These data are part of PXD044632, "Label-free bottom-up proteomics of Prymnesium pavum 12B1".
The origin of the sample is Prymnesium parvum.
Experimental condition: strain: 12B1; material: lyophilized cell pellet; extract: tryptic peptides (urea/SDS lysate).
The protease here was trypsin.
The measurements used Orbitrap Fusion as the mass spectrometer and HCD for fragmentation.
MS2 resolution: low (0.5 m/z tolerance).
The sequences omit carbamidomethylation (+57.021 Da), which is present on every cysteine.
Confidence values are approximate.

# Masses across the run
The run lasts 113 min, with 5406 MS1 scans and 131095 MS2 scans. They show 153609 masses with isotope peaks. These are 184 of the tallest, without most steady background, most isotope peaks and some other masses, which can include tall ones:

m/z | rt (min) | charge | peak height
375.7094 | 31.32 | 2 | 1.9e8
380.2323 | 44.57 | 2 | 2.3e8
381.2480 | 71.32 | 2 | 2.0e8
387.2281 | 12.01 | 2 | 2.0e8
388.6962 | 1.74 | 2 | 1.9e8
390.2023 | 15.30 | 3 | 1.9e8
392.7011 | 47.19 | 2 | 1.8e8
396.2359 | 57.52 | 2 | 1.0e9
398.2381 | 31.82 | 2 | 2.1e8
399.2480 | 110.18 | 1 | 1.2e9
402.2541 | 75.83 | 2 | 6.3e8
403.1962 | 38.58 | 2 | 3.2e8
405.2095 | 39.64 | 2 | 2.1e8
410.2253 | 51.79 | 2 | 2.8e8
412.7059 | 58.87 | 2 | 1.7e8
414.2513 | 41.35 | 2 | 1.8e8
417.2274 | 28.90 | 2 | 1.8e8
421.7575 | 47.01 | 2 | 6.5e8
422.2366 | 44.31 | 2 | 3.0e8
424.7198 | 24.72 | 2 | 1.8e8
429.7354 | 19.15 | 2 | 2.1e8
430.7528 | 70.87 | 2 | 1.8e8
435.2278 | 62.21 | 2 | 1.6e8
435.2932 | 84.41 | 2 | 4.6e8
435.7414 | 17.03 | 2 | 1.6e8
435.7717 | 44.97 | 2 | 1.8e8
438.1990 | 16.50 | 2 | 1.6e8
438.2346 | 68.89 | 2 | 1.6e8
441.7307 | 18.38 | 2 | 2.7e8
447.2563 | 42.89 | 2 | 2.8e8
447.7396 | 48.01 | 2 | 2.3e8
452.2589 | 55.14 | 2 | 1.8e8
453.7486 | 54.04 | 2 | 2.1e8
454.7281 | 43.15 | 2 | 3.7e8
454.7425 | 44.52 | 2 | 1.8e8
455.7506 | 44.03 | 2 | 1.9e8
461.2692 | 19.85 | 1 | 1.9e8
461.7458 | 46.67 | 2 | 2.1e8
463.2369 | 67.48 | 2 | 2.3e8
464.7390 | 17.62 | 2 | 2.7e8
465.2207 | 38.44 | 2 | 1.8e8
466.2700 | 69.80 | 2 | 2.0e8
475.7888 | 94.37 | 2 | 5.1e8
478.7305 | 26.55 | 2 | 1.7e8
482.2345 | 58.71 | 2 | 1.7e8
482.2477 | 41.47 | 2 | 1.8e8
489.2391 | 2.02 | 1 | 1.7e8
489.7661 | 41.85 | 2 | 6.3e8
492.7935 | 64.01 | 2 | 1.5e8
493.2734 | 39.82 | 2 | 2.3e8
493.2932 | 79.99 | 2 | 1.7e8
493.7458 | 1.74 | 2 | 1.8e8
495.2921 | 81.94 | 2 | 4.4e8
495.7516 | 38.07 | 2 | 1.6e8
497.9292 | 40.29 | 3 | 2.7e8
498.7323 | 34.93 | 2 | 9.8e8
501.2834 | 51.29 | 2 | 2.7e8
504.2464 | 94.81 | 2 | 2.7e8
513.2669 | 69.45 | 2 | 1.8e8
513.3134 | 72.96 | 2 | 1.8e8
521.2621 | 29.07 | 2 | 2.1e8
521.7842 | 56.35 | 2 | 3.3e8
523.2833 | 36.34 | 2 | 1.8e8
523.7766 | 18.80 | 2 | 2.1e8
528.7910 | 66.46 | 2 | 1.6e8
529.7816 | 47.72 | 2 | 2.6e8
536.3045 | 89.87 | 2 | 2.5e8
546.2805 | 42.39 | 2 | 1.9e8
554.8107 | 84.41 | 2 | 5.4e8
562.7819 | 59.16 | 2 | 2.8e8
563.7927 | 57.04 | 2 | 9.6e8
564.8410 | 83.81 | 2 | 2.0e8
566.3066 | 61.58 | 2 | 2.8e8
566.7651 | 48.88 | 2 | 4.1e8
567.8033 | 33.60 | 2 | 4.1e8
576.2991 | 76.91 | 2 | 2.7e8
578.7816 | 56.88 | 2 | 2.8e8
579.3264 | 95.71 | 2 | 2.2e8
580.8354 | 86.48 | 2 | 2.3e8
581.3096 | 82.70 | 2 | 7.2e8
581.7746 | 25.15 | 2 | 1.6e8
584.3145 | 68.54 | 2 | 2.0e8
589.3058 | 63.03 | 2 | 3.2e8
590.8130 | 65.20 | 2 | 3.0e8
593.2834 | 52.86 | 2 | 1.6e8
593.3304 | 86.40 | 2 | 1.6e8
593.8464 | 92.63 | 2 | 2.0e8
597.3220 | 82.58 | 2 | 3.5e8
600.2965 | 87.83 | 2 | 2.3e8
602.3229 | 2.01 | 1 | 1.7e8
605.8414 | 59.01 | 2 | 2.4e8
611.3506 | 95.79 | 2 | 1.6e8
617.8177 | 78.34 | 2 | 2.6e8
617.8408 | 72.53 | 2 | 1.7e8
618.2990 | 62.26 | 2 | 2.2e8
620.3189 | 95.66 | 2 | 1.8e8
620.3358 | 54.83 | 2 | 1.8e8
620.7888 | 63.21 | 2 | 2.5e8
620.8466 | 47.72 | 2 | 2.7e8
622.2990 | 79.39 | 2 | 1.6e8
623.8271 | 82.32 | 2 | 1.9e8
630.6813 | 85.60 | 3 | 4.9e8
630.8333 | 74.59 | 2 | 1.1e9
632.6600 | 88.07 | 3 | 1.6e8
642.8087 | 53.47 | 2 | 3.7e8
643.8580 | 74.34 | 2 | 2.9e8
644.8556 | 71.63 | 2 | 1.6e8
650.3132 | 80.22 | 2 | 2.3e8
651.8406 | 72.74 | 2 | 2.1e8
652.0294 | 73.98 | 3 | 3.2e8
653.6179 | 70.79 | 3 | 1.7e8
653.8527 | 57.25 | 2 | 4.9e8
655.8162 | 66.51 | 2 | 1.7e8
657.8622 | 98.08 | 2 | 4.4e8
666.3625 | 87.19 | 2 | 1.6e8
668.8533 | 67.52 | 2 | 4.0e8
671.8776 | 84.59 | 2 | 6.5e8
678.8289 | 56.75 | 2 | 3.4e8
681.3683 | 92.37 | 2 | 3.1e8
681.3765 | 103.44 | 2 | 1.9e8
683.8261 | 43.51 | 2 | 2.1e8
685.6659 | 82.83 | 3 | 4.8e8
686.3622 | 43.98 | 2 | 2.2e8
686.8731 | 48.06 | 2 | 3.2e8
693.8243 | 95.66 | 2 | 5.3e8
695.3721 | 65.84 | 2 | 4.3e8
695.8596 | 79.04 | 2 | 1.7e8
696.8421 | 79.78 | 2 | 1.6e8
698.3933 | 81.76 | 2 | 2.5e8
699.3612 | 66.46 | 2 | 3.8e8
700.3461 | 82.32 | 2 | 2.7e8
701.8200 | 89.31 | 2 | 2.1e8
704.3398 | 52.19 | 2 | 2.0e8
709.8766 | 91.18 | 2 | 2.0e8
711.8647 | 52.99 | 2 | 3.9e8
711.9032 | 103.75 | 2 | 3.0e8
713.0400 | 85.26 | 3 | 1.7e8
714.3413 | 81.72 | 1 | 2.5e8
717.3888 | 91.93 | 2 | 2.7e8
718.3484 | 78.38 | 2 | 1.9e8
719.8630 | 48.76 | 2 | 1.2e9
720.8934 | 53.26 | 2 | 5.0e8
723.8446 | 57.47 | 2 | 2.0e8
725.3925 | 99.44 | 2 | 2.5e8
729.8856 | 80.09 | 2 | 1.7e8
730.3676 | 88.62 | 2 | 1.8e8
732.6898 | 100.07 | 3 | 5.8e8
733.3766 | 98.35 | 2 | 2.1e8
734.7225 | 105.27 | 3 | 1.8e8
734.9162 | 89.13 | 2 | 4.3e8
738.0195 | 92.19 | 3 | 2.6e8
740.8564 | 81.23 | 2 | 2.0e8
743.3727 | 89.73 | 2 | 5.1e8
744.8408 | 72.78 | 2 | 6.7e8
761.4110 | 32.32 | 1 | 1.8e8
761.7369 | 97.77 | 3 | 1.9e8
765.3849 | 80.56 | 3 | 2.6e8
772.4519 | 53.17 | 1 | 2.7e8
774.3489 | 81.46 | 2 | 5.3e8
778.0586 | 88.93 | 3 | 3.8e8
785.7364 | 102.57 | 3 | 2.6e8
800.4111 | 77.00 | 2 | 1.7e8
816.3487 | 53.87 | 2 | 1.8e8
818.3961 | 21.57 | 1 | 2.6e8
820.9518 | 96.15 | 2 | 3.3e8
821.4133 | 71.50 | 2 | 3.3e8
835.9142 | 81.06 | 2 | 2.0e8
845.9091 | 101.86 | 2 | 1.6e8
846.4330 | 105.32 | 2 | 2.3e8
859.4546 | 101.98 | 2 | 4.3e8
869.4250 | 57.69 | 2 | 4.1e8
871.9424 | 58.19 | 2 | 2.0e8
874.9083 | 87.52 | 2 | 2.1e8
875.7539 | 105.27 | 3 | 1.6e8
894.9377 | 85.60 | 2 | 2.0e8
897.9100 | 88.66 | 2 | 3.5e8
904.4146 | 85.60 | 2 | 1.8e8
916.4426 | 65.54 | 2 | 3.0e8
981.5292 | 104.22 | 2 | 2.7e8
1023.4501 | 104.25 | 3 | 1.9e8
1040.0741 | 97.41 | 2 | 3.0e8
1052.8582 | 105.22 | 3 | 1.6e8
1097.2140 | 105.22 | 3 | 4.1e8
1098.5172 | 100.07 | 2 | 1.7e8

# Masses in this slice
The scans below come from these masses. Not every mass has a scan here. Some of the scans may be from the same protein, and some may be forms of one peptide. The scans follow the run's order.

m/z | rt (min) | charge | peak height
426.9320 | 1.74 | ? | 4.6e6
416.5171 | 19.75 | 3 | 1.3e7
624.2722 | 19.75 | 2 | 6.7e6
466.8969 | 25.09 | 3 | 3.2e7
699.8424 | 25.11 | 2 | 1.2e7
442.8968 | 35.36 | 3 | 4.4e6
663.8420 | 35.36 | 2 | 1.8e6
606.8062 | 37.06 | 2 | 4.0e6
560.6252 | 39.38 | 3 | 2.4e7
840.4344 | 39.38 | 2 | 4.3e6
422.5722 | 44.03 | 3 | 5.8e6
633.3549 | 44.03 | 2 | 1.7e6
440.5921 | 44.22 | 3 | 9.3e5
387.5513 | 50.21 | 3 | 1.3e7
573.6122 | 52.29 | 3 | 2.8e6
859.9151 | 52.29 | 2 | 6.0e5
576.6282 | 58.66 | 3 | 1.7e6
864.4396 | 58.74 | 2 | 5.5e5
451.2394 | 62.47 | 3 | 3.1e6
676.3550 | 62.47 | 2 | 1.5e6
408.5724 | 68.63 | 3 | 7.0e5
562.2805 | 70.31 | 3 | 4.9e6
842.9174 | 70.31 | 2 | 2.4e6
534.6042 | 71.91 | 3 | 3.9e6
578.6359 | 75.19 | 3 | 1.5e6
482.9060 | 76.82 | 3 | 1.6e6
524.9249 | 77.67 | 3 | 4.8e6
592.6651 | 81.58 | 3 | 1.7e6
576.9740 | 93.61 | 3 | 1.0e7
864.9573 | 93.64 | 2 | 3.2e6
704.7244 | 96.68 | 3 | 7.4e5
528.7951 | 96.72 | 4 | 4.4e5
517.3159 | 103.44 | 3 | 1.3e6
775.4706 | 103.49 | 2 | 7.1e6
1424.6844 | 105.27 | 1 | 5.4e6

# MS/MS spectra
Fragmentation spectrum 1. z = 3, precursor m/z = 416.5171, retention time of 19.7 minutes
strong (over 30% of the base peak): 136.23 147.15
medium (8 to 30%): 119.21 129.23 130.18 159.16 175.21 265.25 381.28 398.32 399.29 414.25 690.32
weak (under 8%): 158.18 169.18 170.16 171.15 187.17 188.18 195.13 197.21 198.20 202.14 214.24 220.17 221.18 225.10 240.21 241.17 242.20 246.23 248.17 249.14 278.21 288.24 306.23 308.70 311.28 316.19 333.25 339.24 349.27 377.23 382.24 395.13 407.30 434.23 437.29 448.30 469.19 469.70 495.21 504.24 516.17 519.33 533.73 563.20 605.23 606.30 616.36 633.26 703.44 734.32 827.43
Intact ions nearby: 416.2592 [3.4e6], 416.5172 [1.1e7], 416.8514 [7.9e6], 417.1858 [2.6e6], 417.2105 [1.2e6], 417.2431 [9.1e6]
Potential peptides:
1. YEQHGEGNWK - 98%
Peak identities: 147.15 -> y1 | 333.25 -> y2 | 504.24 -> y4 | 633.26 -> y5 | 690.32 -> y6 | 827.43 -> y7 | 414.25 -> y7^2 | 129.23 -> y1-18 | 316.19 -> y2-17 | 265.25 -> a2 | 136.23 -> Y immonium | 159.16 -> W immonium

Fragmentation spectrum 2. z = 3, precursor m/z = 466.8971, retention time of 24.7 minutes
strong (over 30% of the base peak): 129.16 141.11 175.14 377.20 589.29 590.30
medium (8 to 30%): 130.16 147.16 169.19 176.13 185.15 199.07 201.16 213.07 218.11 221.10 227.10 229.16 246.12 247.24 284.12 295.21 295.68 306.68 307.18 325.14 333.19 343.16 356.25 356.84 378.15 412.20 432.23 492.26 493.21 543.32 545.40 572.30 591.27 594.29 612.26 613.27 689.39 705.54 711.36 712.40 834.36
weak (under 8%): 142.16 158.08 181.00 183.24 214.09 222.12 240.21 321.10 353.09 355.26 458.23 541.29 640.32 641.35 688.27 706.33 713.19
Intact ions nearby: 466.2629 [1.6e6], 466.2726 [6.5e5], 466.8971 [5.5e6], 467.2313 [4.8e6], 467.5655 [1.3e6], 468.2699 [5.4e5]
Potential peptides:
1. APADKEVVPDSDR - 99%
Peak identities: 175.14 -> y1 | 377.20 -> y3 | 492.26 -> y4 | 589.29 -> y5 | 295.21 -> y5^2 | 688.27 -> y6 | 169.19 -> b2 | 240.21 -> b3 | 355.26 -> b4 | 612.26 -> b6 | 306.68 -> b6^2 | 711.36 -> b7 | 356.25 -> b7^2 | 158.08 -> y1-17 | 572.30 -> y5-17 | 594.29 -> b6-18 | 141.11 -> a2

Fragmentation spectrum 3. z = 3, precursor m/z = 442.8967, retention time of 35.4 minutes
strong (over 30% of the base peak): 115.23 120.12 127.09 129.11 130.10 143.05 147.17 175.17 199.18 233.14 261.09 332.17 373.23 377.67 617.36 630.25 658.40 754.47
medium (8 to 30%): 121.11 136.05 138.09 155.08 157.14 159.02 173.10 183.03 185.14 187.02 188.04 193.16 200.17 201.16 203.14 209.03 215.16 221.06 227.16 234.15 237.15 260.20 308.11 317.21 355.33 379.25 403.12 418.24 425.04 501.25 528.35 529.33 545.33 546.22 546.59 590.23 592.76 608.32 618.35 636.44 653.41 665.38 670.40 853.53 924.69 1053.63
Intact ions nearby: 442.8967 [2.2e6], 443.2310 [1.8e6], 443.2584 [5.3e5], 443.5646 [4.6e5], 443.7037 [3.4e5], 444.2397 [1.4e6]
Potential peptides:
1. AAMEAVHAQTGLK - 99%
Peak identities: 147.17 -> y1 | 260.20 -> y2 | 317.21 -> y3 | 418.24 -> y4 | 617.36 -> y6 | 754.47 -> y7 | 377.67 -> y7^2 | 853.53 -> y8 | 1053.63 -> y10 | 592.76 -> y11^2 | 143.05 -> b2 | 403.12 -> b4 | 129.11 -> y1-18 | 528.35 -> y5-18 | 529.33 -> y5-17 | 115.23 -> a2 | 618.35 -> y6+i

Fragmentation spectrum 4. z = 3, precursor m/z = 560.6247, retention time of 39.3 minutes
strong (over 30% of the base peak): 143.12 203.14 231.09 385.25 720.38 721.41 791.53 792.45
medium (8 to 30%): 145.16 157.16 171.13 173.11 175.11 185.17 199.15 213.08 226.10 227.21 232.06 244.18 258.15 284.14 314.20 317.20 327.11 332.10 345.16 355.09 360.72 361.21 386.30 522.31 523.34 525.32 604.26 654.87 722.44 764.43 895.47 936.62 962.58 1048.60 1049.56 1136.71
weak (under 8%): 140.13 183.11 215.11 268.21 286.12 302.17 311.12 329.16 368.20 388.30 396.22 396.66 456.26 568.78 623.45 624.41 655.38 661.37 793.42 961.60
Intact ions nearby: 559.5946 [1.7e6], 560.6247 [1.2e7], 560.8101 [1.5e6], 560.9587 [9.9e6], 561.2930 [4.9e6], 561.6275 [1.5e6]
Potential peptides:
1. AATETASSGLAPTHPIR - 99%
Peak identities: 175.11 -> y1 | 385.25 -> y3 | 522.31 -> y4 | 623.45 -> y5 | 720.38 -> y6 | 791.53 -> y7 | 396.22 -> y7^2 | 302.17 -> y8^3 | 961.60 -> y9 | 1048.60 -> y10 | 568.78 -> y11^2 | 143.12 -> b2 | 244.18 -> b3 | 157.16 -> y1-18 | 368.20 -> y3-17 | 226.10 -> b3-18 | 355.09 -> b4-18 | 456.26 -> b5-18 | 345.16 -> a4 | 604.26 -> a7 or y12^2

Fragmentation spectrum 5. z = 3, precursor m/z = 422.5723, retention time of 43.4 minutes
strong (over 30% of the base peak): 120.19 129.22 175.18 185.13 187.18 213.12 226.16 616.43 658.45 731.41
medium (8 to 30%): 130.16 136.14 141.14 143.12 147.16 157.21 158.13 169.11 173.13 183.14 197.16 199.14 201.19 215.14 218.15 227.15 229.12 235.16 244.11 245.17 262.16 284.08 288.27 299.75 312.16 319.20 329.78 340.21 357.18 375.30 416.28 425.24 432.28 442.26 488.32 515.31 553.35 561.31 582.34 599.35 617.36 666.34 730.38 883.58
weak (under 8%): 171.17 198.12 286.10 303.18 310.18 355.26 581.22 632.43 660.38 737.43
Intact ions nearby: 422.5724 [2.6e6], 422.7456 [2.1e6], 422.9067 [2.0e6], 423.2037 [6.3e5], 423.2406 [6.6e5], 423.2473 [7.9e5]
Potential peptides:
1. APDVPKPELTAK - 99%
Peak identities: 147.16 -> y1 | 218.15 -> y2 | 319.20 -> y3 | 432.28 -> y4 | 561.31 -> y5 | 658.45 -> y6 | 329.78 -> y6^2 | 883.58 -> y8 | 442.26 -> y8^2 | 169.11 -> b2 | 284.08 -> b3 | 129.22 -> y1-18 | 201.19 -> y2-17 | 141.14 -> a2 | 355.26 -> a4

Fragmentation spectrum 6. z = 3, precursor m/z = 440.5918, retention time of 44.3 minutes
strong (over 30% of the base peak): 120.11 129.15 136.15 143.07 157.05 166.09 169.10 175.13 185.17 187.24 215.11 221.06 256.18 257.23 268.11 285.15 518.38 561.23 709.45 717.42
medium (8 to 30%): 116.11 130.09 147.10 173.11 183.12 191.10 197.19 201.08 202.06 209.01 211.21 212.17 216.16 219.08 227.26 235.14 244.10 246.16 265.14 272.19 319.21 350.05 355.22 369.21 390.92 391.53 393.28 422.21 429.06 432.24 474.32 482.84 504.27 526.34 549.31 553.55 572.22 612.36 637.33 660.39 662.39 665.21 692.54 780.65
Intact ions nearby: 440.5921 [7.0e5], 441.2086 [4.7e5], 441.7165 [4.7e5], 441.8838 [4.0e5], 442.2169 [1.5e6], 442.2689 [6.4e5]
Potential peptides:
1. FHAAIAPALRPR - 99%
Peak identities: 175.13 -> y1 | 272.19 -> y2 | 612.36 -> y5 | 709.45 -> y6 | 780.65 -> y7 | 390.92 -> y7^2 | 482.84 -> y9^2 | 518.38 -> y10^2 | 285.15 -> b2 | 143.07 -> b2^2 | 157.05 -> y1-18 | 257.23 -> a2 | 120.11 -> F immonium

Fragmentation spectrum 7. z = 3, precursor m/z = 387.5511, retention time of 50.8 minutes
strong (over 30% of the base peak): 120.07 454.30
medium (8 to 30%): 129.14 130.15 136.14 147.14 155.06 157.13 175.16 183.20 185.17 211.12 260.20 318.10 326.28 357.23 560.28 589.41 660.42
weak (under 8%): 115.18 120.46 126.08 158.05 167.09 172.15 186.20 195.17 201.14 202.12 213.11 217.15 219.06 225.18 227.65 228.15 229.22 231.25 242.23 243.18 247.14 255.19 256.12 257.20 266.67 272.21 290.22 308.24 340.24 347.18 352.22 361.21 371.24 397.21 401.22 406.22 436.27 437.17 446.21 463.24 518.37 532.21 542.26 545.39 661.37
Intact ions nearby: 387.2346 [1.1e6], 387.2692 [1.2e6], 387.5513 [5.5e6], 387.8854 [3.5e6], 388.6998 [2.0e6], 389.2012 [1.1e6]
Potential peptides:
1. GGKPGYFPPLK - 99%
Peak identities: 147.14 -> y1 | 260.20 -> y2 | 357.23 -> y3 | 454.30 -> y4 | 397.21 -> b5 | 560.28 -> b6 | 129.14 -> y1-18 | 242.23 -> y2-18 | 436.27 -> y4-18 | 225.18 -> b3-18 | 120.07 -> F immonium | 136.14 -> Y immonium

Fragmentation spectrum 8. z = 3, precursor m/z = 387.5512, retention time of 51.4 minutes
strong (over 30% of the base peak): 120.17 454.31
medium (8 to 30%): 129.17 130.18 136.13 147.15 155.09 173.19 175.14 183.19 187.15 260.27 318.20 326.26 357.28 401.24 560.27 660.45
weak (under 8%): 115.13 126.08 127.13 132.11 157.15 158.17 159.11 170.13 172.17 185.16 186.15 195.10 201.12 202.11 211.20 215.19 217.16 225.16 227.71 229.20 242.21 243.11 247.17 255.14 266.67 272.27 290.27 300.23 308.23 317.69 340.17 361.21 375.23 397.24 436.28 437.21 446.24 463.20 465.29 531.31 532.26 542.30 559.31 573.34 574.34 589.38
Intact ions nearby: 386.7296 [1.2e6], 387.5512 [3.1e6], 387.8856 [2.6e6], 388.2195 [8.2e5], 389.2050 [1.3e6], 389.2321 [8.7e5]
Same precursor as scan 7. Shared peaks include scan 7's b5, b6, y1, y2, y3 and y4.
Potential peptides:
1. GGKPGYFPPLK - 99%
Peak identities: 147.15 -> y1 | 260.27 -> y2 | 357.28 -> y3 | 454.31 -> y4 | 115.13 -> b2 | 397.24 -> b5 | 560.27 -> b6 | 129.17 -> y1-18 | 225.16 -> b3-18 | 215.19 -> a3 | 120.17 -> F immonium | 136.13 -> Y immonium

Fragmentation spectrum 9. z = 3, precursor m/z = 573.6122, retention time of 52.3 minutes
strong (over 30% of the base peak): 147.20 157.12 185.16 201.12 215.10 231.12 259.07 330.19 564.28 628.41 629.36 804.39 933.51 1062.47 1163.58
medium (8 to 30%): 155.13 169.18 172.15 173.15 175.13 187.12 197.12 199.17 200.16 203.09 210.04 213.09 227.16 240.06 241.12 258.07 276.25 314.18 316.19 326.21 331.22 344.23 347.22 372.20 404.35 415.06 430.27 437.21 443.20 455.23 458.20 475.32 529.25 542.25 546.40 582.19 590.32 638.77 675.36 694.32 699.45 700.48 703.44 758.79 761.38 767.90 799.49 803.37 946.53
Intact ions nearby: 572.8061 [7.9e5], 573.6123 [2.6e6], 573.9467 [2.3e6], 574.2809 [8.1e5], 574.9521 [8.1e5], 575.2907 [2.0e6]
Potential peptides:
1. LAEELTEEEEAAKEK - 99%
Peak identities: 147.20 -> y1 | 276.25 -> y2 | 404.35 -> y3 | 475.32 -> y4 | 546.40 -> y5 | 675.36 -> y6 | 804.39 -> y7 | 933.51 -> y8 | 1062.47 -> y9 | 1163.58 -> y10 | 582.19 -> y10^2 | 638.77 -> y11^2 | 703.44 -> y12^2 | 767.90 -> y13^2 | 803.37 -> y14^2 | 185.16 -> b2 | 314.18 -> b3 | 443.20 -> b4 | 157.12 -> a2

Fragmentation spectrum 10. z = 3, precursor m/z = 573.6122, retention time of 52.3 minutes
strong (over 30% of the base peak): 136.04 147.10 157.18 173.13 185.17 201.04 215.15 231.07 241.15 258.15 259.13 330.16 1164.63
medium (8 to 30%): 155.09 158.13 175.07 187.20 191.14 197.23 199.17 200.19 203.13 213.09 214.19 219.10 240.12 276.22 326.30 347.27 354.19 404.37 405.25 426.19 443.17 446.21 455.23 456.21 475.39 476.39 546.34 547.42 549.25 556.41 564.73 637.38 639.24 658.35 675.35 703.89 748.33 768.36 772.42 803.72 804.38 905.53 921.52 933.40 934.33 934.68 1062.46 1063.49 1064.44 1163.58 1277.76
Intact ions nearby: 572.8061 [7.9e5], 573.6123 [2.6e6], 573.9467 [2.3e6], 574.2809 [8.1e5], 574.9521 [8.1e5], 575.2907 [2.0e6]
Same precursor as scan 9 and at about the same time. Shared peaks include that scan's y4, y5, y6, y7, y8, y9, y10 and y14^2.
Potential peptides:
1. LAEELTEEEEAAKEK - 99%
Peak identities: 147.10 -> y1 | 276.22 -> y2 | 404.37 -> y3 | 475.39 -> y4 | 546.34 -> y5 | 675.35 -> y6 | 804.38 -> y7 | 933.40 -> y8 | 1062.46 -> y9 | 1163.58 -> y10 | 803.72 -> y14^2 | 185.17 -> b2 | 443.17 -> b4 | 556.41 -> b5 | 258.15 -> y2-18 | 259.13 -> y2-17 | 157.18 -> a2 | 658.35 -> b12^2 or y6-17 | 476.39 -> y4+i | 547.42 -> y5+i

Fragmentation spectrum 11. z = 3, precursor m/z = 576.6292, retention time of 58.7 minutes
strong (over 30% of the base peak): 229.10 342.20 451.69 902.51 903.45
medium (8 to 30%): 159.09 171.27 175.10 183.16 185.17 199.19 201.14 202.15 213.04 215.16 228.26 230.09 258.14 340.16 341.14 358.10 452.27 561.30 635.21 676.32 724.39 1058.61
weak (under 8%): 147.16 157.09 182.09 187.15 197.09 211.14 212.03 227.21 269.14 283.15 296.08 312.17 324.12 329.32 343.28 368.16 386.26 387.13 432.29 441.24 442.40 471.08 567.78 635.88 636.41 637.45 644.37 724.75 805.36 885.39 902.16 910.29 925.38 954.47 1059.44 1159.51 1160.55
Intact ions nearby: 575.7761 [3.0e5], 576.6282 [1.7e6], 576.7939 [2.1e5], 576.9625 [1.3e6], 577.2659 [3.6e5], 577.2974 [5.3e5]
Potential peptides:
1. LDLVQTGVPEDEKER - 99%
Peak identities: 175.10 -> y1 | 432.29 -> y3 | 561.30 -> y4 | 676.32 -> y5 | 805.36 -> y6 | 902.51 -> y7 | 451.69 -> y7^2 | 1058.61 -> y9 | 1159.51 -> y10 | 644.37 -> y11^2 | 229.10 -> b2 | 342.20 -> b3 | 441.24 -> b4 | 157.09 -> y1-18 | 885.39 -> y7-17 | 635.21 -> y11-18^2 | 211.14 -> b2-18 | 324.12 -> b3-18 | 201.14 -> a2 | 903.45 -> y7+i | 1059.44 -> y9+i | 1160.55 -> y10+i

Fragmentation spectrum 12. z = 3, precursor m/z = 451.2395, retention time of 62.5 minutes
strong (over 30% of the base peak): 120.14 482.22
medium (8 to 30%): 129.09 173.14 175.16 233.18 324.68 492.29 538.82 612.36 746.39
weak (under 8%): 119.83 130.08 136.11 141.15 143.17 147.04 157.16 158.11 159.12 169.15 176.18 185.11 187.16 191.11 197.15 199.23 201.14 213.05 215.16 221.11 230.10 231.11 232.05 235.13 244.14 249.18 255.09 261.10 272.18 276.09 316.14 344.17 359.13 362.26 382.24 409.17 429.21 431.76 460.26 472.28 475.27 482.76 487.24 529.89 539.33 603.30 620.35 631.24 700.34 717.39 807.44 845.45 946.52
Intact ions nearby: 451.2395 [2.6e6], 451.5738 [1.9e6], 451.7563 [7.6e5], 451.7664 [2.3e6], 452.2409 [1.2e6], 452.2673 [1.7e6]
Potential peptides:
1. GAFLTVDRPYGR - 99%
Peak identities: 175.16 -> y1 | 492.29 -> y4 | 324.68 -> y5^2 | 382.24 -> y6^2 | 431.76 -> y7^2 | 482.22 -> y8^2 | 538.82 -> y9^2 | 612.36 -> y10^2 | 129.09 -> b2 | 276.09 -> b3 | 157.16 -> y1-18 | 215.16 -> y2-17 | 475.27 -> y4-17 | 746.39 -> y6-17 | 472.28 -> b5-18 | 120.14 -> F immonium | 136.11 -> Y immonium

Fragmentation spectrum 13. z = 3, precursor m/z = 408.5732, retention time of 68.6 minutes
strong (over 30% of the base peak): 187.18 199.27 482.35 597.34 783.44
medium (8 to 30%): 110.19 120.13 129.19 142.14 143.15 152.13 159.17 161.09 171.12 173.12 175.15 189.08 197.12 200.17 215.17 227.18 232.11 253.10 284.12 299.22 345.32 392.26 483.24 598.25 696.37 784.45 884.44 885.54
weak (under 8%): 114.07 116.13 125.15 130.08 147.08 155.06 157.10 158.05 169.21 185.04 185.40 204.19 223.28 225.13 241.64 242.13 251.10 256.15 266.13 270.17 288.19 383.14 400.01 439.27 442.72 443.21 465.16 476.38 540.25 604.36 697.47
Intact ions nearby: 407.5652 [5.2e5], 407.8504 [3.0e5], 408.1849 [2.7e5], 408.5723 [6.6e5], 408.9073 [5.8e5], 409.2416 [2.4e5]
Potential peptides:
1. LILTSVDHLGR - 99%
Peak identities: 175.15 -> y1 | 232.11 -> y2 | 345.32 -> y3 | 173.12 -> y3^2 | 482.35 -> y4 | 241.64 -> y4^2 | 597.34 -> y5 | 299.22 -> y5^2 | 696.37 -> y6 | 783.44 -> y7 | 392.26 -> y7^2 | 884.44 -> y8 | 442.72 -> y8^2 | 227.18 -> b2 | 157.10 -> y1-18 | 215.17 -> y2-17 | 199.27 -> a2 | 110.19 -> H immonium | 483.24 -> y4+i | 598.25 -> y5+i | 697.47 -> y6+i | 784.45 -> y7+i | 885.54 -> y8+i

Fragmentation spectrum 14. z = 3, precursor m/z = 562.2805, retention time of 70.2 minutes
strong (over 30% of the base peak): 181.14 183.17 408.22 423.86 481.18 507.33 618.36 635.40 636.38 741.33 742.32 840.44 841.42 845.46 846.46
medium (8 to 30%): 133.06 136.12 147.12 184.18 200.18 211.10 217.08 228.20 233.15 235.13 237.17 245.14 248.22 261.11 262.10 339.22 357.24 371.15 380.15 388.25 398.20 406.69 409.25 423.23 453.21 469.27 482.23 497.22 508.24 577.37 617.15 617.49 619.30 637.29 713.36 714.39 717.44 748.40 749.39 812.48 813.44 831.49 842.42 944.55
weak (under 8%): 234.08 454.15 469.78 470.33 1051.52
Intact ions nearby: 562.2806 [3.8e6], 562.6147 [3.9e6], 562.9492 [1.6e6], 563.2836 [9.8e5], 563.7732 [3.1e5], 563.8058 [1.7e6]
Potential peptides:
1. DEVHPYVPIQVCTK - 99%
Peak identities: 147.12 -> y1 | 248.22 -> y2 | 408.22 -> y3 | 507.33 -> y4 | 635.40 -> y5 | 748.40 -> y6 | 845.46 -> y7 | 423.23 -> y7^2 | 944.55 -> y8 | 245.14 -> b2 | 741.33 -> b6 | 371.15 -> b6^2 | 840.44 -> b7 | 469.27 -> b8^2 | 618.36 -> y5-17 | 217.08 -> a2 | 453.21 -> a4 | 713.36 -> a6 | 481.18 -> b4 or y12^3 | 136.12 -> Y immonium | 409.25 -> y3+i | 619.30 -> y5-17+i

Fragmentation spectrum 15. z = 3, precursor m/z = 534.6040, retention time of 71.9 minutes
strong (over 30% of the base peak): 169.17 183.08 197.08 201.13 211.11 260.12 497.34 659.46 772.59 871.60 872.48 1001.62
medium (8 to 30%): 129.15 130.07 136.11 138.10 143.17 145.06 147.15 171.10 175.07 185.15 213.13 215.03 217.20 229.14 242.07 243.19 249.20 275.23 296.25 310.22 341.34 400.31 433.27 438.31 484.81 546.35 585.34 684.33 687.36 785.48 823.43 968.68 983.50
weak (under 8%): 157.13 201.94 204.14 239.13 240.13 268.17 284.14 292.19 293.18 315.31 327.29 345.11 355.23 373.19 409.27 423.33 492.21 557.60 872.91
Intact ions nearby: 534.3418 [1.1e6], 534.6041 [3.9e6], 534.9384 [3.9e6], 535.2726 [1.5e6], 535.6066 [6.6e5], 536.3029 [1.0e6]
Potential peptides:
1. EVGSDIESTVFYKK - 99%
Peak identities: 147.15 -> y1 | 275.23 -> y2 | 138.10 -> y2^2 | 438.31 -> y3 | 585.34 -> y4 | 293.18 -> y4^2 | 684.33 -> y5 | 785.48 -> y6 | 872.48 -> y7 | 1001.62 -> y8 | 687.36 -> y12^2 | 229.14 -> b2 | 373.19 -> b4 | 409.27 -> b8^2 | 129.15 -> y1-18 | 983.50 -> y8-18 | 211.11 -> b2-18 | 268.17 -> b3-18 | 355.23 -> b4-18 | 400.31 -> b8-18^2 | 201.13 -> a2 | 136.11 -> Y immonium

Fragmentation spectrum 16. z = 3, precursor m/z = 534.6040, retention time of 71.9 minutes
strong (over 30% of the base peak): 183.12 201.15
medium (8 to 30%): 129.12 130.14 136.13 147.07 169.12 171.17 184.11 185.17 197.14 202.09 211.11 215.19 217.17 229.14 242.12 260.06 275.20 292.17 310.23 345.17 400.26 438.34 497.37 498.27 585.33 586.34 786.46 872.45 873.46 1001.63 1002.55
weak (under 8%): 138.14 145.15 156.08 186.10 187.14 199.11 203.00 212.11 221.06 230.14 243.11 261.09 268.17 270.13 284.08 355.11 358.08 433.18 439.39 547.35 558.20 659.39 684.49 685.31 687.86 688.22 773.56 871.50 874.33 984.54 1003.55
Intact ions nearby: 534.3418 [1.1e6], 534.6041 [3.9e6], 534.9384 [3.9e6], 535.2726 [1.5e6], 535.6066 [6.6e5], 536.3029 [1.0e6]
The same precursor as scan 15 and at about the same time. Recurring here: scan 15's y1, y2, y2^2, y3, y4, y5, y7 and y8.
Potential peptides:
1. EVGSDIESTVFYKK - 99%
Peak identities: 147.07 -> y1 | 275.20 -> y2 | 138.14 -> y2^2 | 438.34 -> y3 | 585.33 -> y4 | 684.49 -> y5 | 872.45 -> y7 | 1001.63 -> y8 | 229.14 -> b2 | 129.12 -> y1-18 | 984.54 -> y8-17 | 211.11 -> b2-18 | 268.17 -> b3-18 | 355.11 -> b4-18 | 400.26 -> b8-18^2 | 201.15 -> a2 | 345.17 -> a4 | 136.13 -> Y immonium

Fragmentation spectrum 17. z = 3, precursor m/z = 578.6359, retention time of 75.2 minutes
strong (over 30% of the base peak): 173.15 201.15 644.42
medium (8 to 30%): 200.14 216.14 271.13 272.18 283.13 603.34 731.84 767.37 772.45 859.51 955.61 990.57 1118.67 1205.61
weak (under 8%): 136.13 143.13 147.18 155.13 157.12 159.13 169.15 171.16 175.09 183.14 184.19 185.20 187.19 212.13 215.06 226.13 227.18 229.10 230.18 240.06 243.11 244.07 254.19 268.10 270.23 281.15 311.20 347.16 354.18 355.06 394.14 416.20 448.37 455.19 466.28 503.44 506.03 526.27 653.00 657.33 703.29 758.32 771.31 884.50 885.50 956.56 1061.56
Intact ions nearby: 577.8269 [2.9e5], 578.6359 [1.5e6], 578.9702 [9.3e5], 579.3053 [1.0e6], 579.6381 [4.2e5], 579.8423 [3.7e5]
Potential peptides:
1. SLAGTVSGAMSKPVAMAR - 99%
Peak identities: 175.09 -> y1 | 448.37 -> y4 | 644.42 -> y6 | 772.45 -> y7 | 859.51 -> y8 | 990.57 -> y9 | 1061.56 -> y10 | 1118.67 -> y11 | 1205.61 -> y12 | 603.34 -> y12^2 | 653.00 -> y13^2 | 731.84 -> y15^2 | 767.37 -> y16^2 | 201.15 -> b2 | 157.12 -> y1-18 | 183.14 -> b2-18 | 254.19 -> b3-18 | 311.20 -> b4-18 | 173.15 -> a2

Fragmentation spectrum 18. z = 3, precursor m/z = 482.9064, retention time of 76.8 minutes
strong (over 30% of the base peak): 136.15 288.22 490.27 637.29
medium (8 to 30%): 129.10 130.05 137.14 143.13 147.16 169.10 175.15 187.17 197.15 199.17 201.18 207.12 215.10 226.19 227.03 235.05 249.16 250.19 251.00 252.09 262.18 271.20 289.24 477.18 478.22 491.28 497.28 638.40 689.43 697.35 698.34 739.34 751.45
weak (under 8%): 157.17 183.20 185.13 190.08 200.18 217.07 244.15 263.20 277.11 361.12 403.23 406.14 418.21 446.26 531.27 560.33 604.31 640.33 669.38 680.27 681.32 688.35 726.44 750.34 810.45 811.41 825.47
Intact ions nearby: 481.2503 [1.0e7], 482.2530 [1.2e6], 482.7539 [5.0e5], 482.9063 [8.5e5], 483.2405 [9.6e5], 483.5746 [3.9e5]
Potential peptides:
1. NHPGAYGLFSDIR - 99%
Peak identities: 175.15 -> y1 | 288.22 -> y2 | 403.23 -> y3 | 490.27 -> y4 | 637.29 -> y5 | 750.34 -> y6 | 252.09 -> b2 | 406.14 -> b4 | 477.18 -> b5 | 640.33 -> b6 | 697.35 -> b7 | 810.45 -> b8 | 157.17 -> y1-18 | 271.20 -> y2-17 | 235.05 -> b2-17 | 680.27 -> b7-17 | 136.15 -> Y immonium

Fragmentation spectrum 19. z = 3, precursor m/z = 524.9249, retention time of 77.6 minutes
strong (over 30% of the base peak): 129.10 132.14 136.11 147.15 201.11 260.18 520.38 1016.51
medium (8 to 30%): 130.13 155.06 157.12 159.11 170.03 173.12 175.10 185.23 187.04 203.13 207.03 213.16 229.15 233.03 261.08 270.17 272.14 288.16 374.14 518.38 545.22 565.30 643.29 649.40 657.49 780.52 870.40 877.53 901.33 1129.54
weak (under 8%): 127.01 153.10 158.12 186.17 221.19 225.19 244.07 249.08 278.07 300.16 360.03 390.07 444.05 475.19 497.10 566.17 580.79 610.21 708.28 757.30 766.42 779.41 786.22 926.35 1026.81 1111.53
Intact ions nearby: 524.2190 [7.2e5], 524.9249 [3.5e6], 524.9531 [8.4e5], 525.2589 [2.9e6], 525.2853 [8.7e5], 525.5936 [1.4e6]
Potential peptides:
1. TWGVIDDEHPYIK - 99%
Peak identities: 147.15 -> y1 | 260.18 -> y2 | 520.38 -> y4 | 901.33 -> y7 | 1016.51 -> y8 | 1129.54 -> y9 | 565.30 -> y9^2 | 643.29 -> y11^2 | 288.16 -> b2 | 173.12 -> b3^2 | 129.10 -> y1-18 | 1111.53 -> y9-18 | 270.17 -> b2-18 | 518.38 -> b9-18^2 | 657.49 -> y5 or b11^2 | 136.11 -> Y immonium | 159.11 -> W immonium

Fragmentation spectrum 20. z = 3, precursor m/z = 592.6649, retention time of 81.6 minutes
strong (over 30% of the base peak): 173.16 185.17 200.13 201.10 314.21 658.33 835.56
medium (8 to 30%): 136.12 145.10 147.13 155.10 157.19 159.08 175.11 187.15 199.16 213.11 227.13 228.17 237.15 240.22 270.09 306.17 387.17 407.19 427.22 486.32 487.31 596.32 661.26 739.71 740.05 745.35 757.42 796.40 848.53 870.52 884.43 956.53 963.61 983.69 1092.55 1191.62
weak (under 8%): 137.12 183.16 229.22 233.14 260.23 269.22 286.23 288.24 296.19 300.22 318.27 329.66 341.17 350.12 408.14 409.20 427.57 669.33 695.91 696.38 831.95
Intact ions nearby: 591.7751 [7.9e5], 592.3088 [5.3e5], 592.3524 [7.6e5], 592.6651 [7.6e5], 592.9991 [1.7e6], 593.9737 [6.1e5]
Potential peptides:
1. LAISSLVEKPTVEYAR - 99%
Peak identities: 175.11 -> y1 | 409.20 -> y3 | 835.56 -> y7 | 963.61 -> y8 | 1092.55 -> y9 | 1191.62 -> y10 | 596.32 -> y10^2 | 696.38 -> y12^2 | 740.05 -> y13^2 | 796.40 -> y14^2 | 831.95 -> y15^2 | 185.17 -> b2 | 407.19 -> b8^2 | 157.19 -> a2 or y1-18 | 757.42 -> b14-17^2 or b14-18^2 | 136.12 -> Y immonium

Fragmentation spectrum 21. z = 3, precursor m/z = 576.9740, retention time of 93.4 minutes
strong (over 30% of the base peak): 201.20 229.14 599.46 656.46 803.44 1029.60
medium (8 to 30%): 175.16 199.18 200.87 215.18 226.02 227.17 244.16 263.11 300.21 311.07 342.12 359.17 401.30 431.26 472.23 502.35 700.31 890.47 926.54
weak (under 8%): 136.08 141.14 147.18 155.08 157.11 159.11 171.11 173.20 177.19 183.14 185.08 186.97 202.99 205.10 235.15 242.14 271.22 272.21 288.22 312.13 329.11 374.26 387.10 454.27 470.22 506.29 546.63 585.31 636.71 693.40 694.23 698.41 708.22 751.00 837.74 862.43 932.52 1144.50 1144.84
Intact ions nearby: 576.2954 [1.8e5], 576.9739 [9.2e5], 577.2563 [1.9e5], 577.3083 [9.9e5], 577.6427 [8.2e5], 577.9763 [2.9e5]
Potential peptides:
1. DLIDKDPEFGPTLLR - 99%
Peak identities: 175.16 -> y1 | 288.22 -> y2 | 401.30 -> y3 | 502.35 -> y4 | 599.46 -> y5 | 300.21 -> y5^2 | 656.46 -> y6 | 803.44 -> y7 | 932.52 -> y8 | 1029.60 -> y9 | 1144.50 -> y10 | 751.00 -> y13^2 | 229.14 -> b2 | 342.12 -> b3 | 585.31 -> b5 | 700.31 -> b6 | 926.54 -> b8 | 157.11 -> y1-18 | 271.22 -> y2-17 | 201.20 -> a2 or y3^2

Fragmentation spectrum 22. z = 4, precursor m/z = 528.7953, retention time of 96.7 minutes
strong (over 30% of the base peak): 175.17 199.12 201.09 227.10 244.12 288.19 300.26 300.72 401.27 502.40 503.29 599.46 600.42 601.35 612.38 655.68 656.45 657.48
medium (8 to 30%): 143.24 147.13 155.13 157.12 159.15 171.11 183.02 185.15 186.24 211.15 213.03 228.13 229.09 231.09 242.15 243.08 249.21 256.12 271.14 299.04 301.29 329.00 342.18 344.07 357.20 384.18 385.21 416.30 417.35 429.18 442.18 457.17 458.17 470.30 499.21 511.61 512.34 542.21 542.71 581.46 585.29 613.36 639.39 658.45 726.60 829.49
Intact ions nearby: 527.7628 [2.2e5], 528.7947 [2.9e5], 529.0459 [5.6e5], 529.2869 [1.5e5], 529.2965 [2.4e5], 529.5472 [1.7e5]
Against scan 21, this peptide measures about 383.25 Da heavier. The peaks in common include scan 21's y1, y2, y3, y4, y5, y5^2 and y6. Shifted by that mass: scan 21's b2 to 612.38 (b6 here).
Potential peptides:
1. AALKDLIDKDPEFGPTLLR - 99%
Peak identities: 175.17 -> y1 | 288.19 -> y2 | 401.27 -> y3 | 502.40 -> y4 | 599.46 -> y5 | 300.26 -> y5^2 | 656.45 -> y6 | 256.12 -> b3 | 612.38 -> b6 | 655.68 -> b12^2 | 157.12 -> y1-18 | 639.39 -> y6-17 | 503.29 -> y4+i

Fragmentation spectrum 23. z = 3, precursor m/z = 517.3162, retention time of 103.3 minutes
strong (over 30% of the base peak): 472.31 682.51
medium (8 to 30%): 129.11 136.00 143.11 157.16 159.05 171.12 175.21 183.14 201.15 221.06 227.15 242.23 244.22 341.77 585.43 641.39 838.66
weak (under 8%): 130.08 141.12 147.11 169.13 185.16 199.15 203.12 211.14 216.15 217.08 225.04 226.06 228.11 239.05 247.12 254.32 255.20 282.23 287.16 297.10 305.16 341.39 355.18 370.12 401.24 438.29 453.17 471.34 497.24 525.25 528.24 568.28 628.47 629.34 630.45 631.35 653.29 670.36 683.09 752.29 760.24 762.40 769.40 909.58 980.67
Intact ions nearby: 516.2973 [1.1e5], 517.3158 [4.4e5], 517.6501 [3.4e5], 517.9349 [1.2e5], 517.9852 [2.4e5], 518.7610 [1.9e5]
Potential peptides:
1. AVALTNAAGVPLAILR - 99%
Peak identities: 175.21 -> y1 | 401.24 -> y3 | 201.15 -> y3^2 | 472.31 -> y4 | 585.43 -> y5 | 682.51 -> y6 | 341.77 -> y6^2 | 838.66 -> y8 | 909.58 -> y9 | 980.67 -> y10 | 171.12 -> b2 | 242.23 -> b3 | 355.18 -> b4 | 641.39 -> b7 | 769.40 -> b9 | 157.16 -> y1-18 | 438.29 -> b5-18 | 143.11 -> a2

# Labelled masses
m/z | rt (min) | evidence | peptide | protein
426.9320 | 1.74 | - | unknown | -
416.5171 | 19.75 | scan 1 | YEQHGEGNWK | H(+)-exporting diphosphatase (A0AB34J831)
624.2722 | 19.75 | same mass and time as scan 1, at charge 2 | YEQHGEGNWK | H(+)-exporting diphosphatase (A0AB34J831)
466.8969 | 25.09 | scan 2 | APADKEVVPDSDR | H(+)-exporting diphosphatase (A0AB34J831)
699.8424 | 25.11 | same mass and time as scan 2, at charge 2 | APADKEVVPDSDR | H(+)-exporting diphosphatase (A0AB34J831)
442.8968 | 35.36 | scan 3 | AAMEAVHAQTGLK | Anoctamin transmembrane domain-containing protein (A0AB34INU6)
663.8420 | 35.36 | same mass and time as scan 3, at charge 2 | AAMEAVHAQTGLK | Anoctamin transmembrane domain-containing protein (A0AB34INU6)
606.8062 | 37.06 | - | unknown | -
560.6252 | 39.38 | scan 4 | AATETASSGLAPTHPIR | 14-3-3 domain-containing protein (A0AB34JYH1)
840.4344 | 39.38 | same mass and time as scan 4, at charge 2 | AATETASSGLAPTHPIR | 14-3-3 domain-containing protein (A0AB34JYH1)
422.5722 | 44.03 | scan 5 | APDVPKPELTAK | NAC-A/B domain-containing protein (A0AB34JX86)
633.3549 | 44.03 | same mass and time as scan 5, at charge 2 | APDVPKPELTAK | NAC-A/B domain-containing protein (A0AB34JX86)
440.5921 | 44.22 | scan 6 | FHAAIAPALRPR | Amino acid transporter transmembrane domain-containing protein (A0AB34JEG8)
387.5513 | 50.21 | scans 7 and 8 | GGKPGYFPPLK | Chloroplast light harvesting protein (A0AB34JK05)
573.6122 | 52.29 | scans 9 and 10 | LAEELTEEEEAAKEK | Ion transport domain-containing protein (A0AB34J8Y3)
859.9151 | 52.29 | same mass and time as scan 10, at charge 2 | LAEELTEEEEAAKEK | Ion transport domain-containing protein (A0AB34J8Y3)
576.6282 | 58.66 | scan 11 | LDLVQTGVPEDEKER | Activator of Hsp90 ATPase AHSA1-like N-terminal domain-containing protein (A0AB34JAZ9)
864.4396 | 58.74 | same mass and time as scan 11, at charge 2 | LDLVQTGVPEDEKER | Activator of Hsp90 ATPase AHSA1-like N-terminal domain-containing protein (A0AB34JAZ9)
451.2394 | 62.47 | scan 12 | GAFLTVDRPYGR | Fatty acid desaturase domain-containing protein (A0AB34K415)
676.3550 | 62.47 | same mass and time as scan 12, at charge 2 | GAFLTVDRPYGR | Fatty acid desaturase domain-containing protein (A0AB34K415)
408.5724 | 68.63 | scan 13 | LILTSVDHLGR | UTP--glucose-1-phosphate uridylyltransferase (A0AB34IVV8)
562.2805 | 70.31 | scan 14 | DEVHPYVPIQVCTK | cellulose 1,4-beta-cellobiosidase (non-reducing end) (A0AB34K770)
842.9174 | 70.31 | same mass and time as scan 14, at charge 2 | DEVHPYVPIQVCTK | cellulose 1,4-beta-cellobiosidase (non-reducing end) (A0AB34K770)
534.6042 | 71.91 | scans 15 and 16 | EVGSDIESTVFYKK | 14-3-3 domain-containing protein (A0AB34JYH1)
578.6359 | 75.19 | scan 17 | SLAGTVSGAMSKPVAMAR | CBS domain-containing protein (A0AB34IRJ3)
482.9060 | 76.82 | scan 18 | NHPGAYGLFSDIR | cellulose 1,4-beta-cellobiosidase (non-reducing end) (A0AB34K770)
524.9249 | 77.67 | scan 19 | TWGVIDDEHPYIK | Inorganic diphosphatase (A0AB34JZM8)
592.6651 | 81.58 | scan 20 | LAISSLVEKPTVEYAR | UTP--glucose-1-phosphate uridylyltransferase (A0AB34IVV8)
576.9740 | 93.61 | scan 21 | DLIDKDPEFGPTLLR | Cytochrome c peroxidase, mitochondrial (A0AB34IJ87)
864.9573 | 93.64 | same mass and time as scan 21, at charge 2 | DLIDKDPEFGPTLLR | Cytochrome c peroxidase, mitochondrial (A0AB34IJ87)
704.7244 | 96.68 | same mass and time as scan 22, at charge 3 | AALKDLIDKDPEFGPTLLR | Cytochrome c peroxidase, mitochondrial (A0AB34IJ87)
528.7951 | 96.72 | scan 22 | AALKDLIDKDPEFGPTLLR | Cytochrome c peroxidase, mitochondrial (A0AB34IJ87)
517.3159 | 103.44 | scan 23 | AVALTNAAGVPLAILR | Inorganic diphosphatase (A0AB34JZM8)
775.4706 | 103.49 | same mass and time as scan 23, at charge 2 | AVALTNAAGVPLAILR | Inorganic diphosphatase (A0AB34JZM8)
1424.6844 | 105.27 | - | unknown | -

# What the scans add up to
- Scans 1 and 2: 2 peptides of H(+)-exporting diphosphatase (AB1Y20_003728, A0AB34J831). These scans cover residues 593-615 of its 797 residues.
- Scans 4, 15 and 16: 2 peptides of 14-3-3 domain-containing protein (AB1Y20_020595, A0AB34JYH1). These scans cover residues 141-154 and 185-201 of its 269 residues.
- Scans 13 and 20: 2 peptides of UTP--glucose-1-phosphate uridylyltransferase (AB1Y20_008093, A0AB34IVV8). These scans cover residues 61-71 and 550-565 of its 659 residues.
- Scans 14 and 18: 2 peptides of cellulose 1,4-beta-cellobiosidase (non-reducing end) (AB1Y20_001061, A0AB34K770). These scans cover residues 24-37 and 459-471 of its 553 residues.
- Scans 19 and 23: 2 peptides of Inorganic diphosphatase (AB1Y20_015178, A0AB34JZM8). These scans cover residues 479-494 and 510-522 of its 1053 residues.
- Scans 21 and 22: 2 peptides of Cytochrome c peroxidase, mitochondrial (AB1Y20_011687, A0AB34IJ87). These scans cover residues 57-75 of its 317 residues.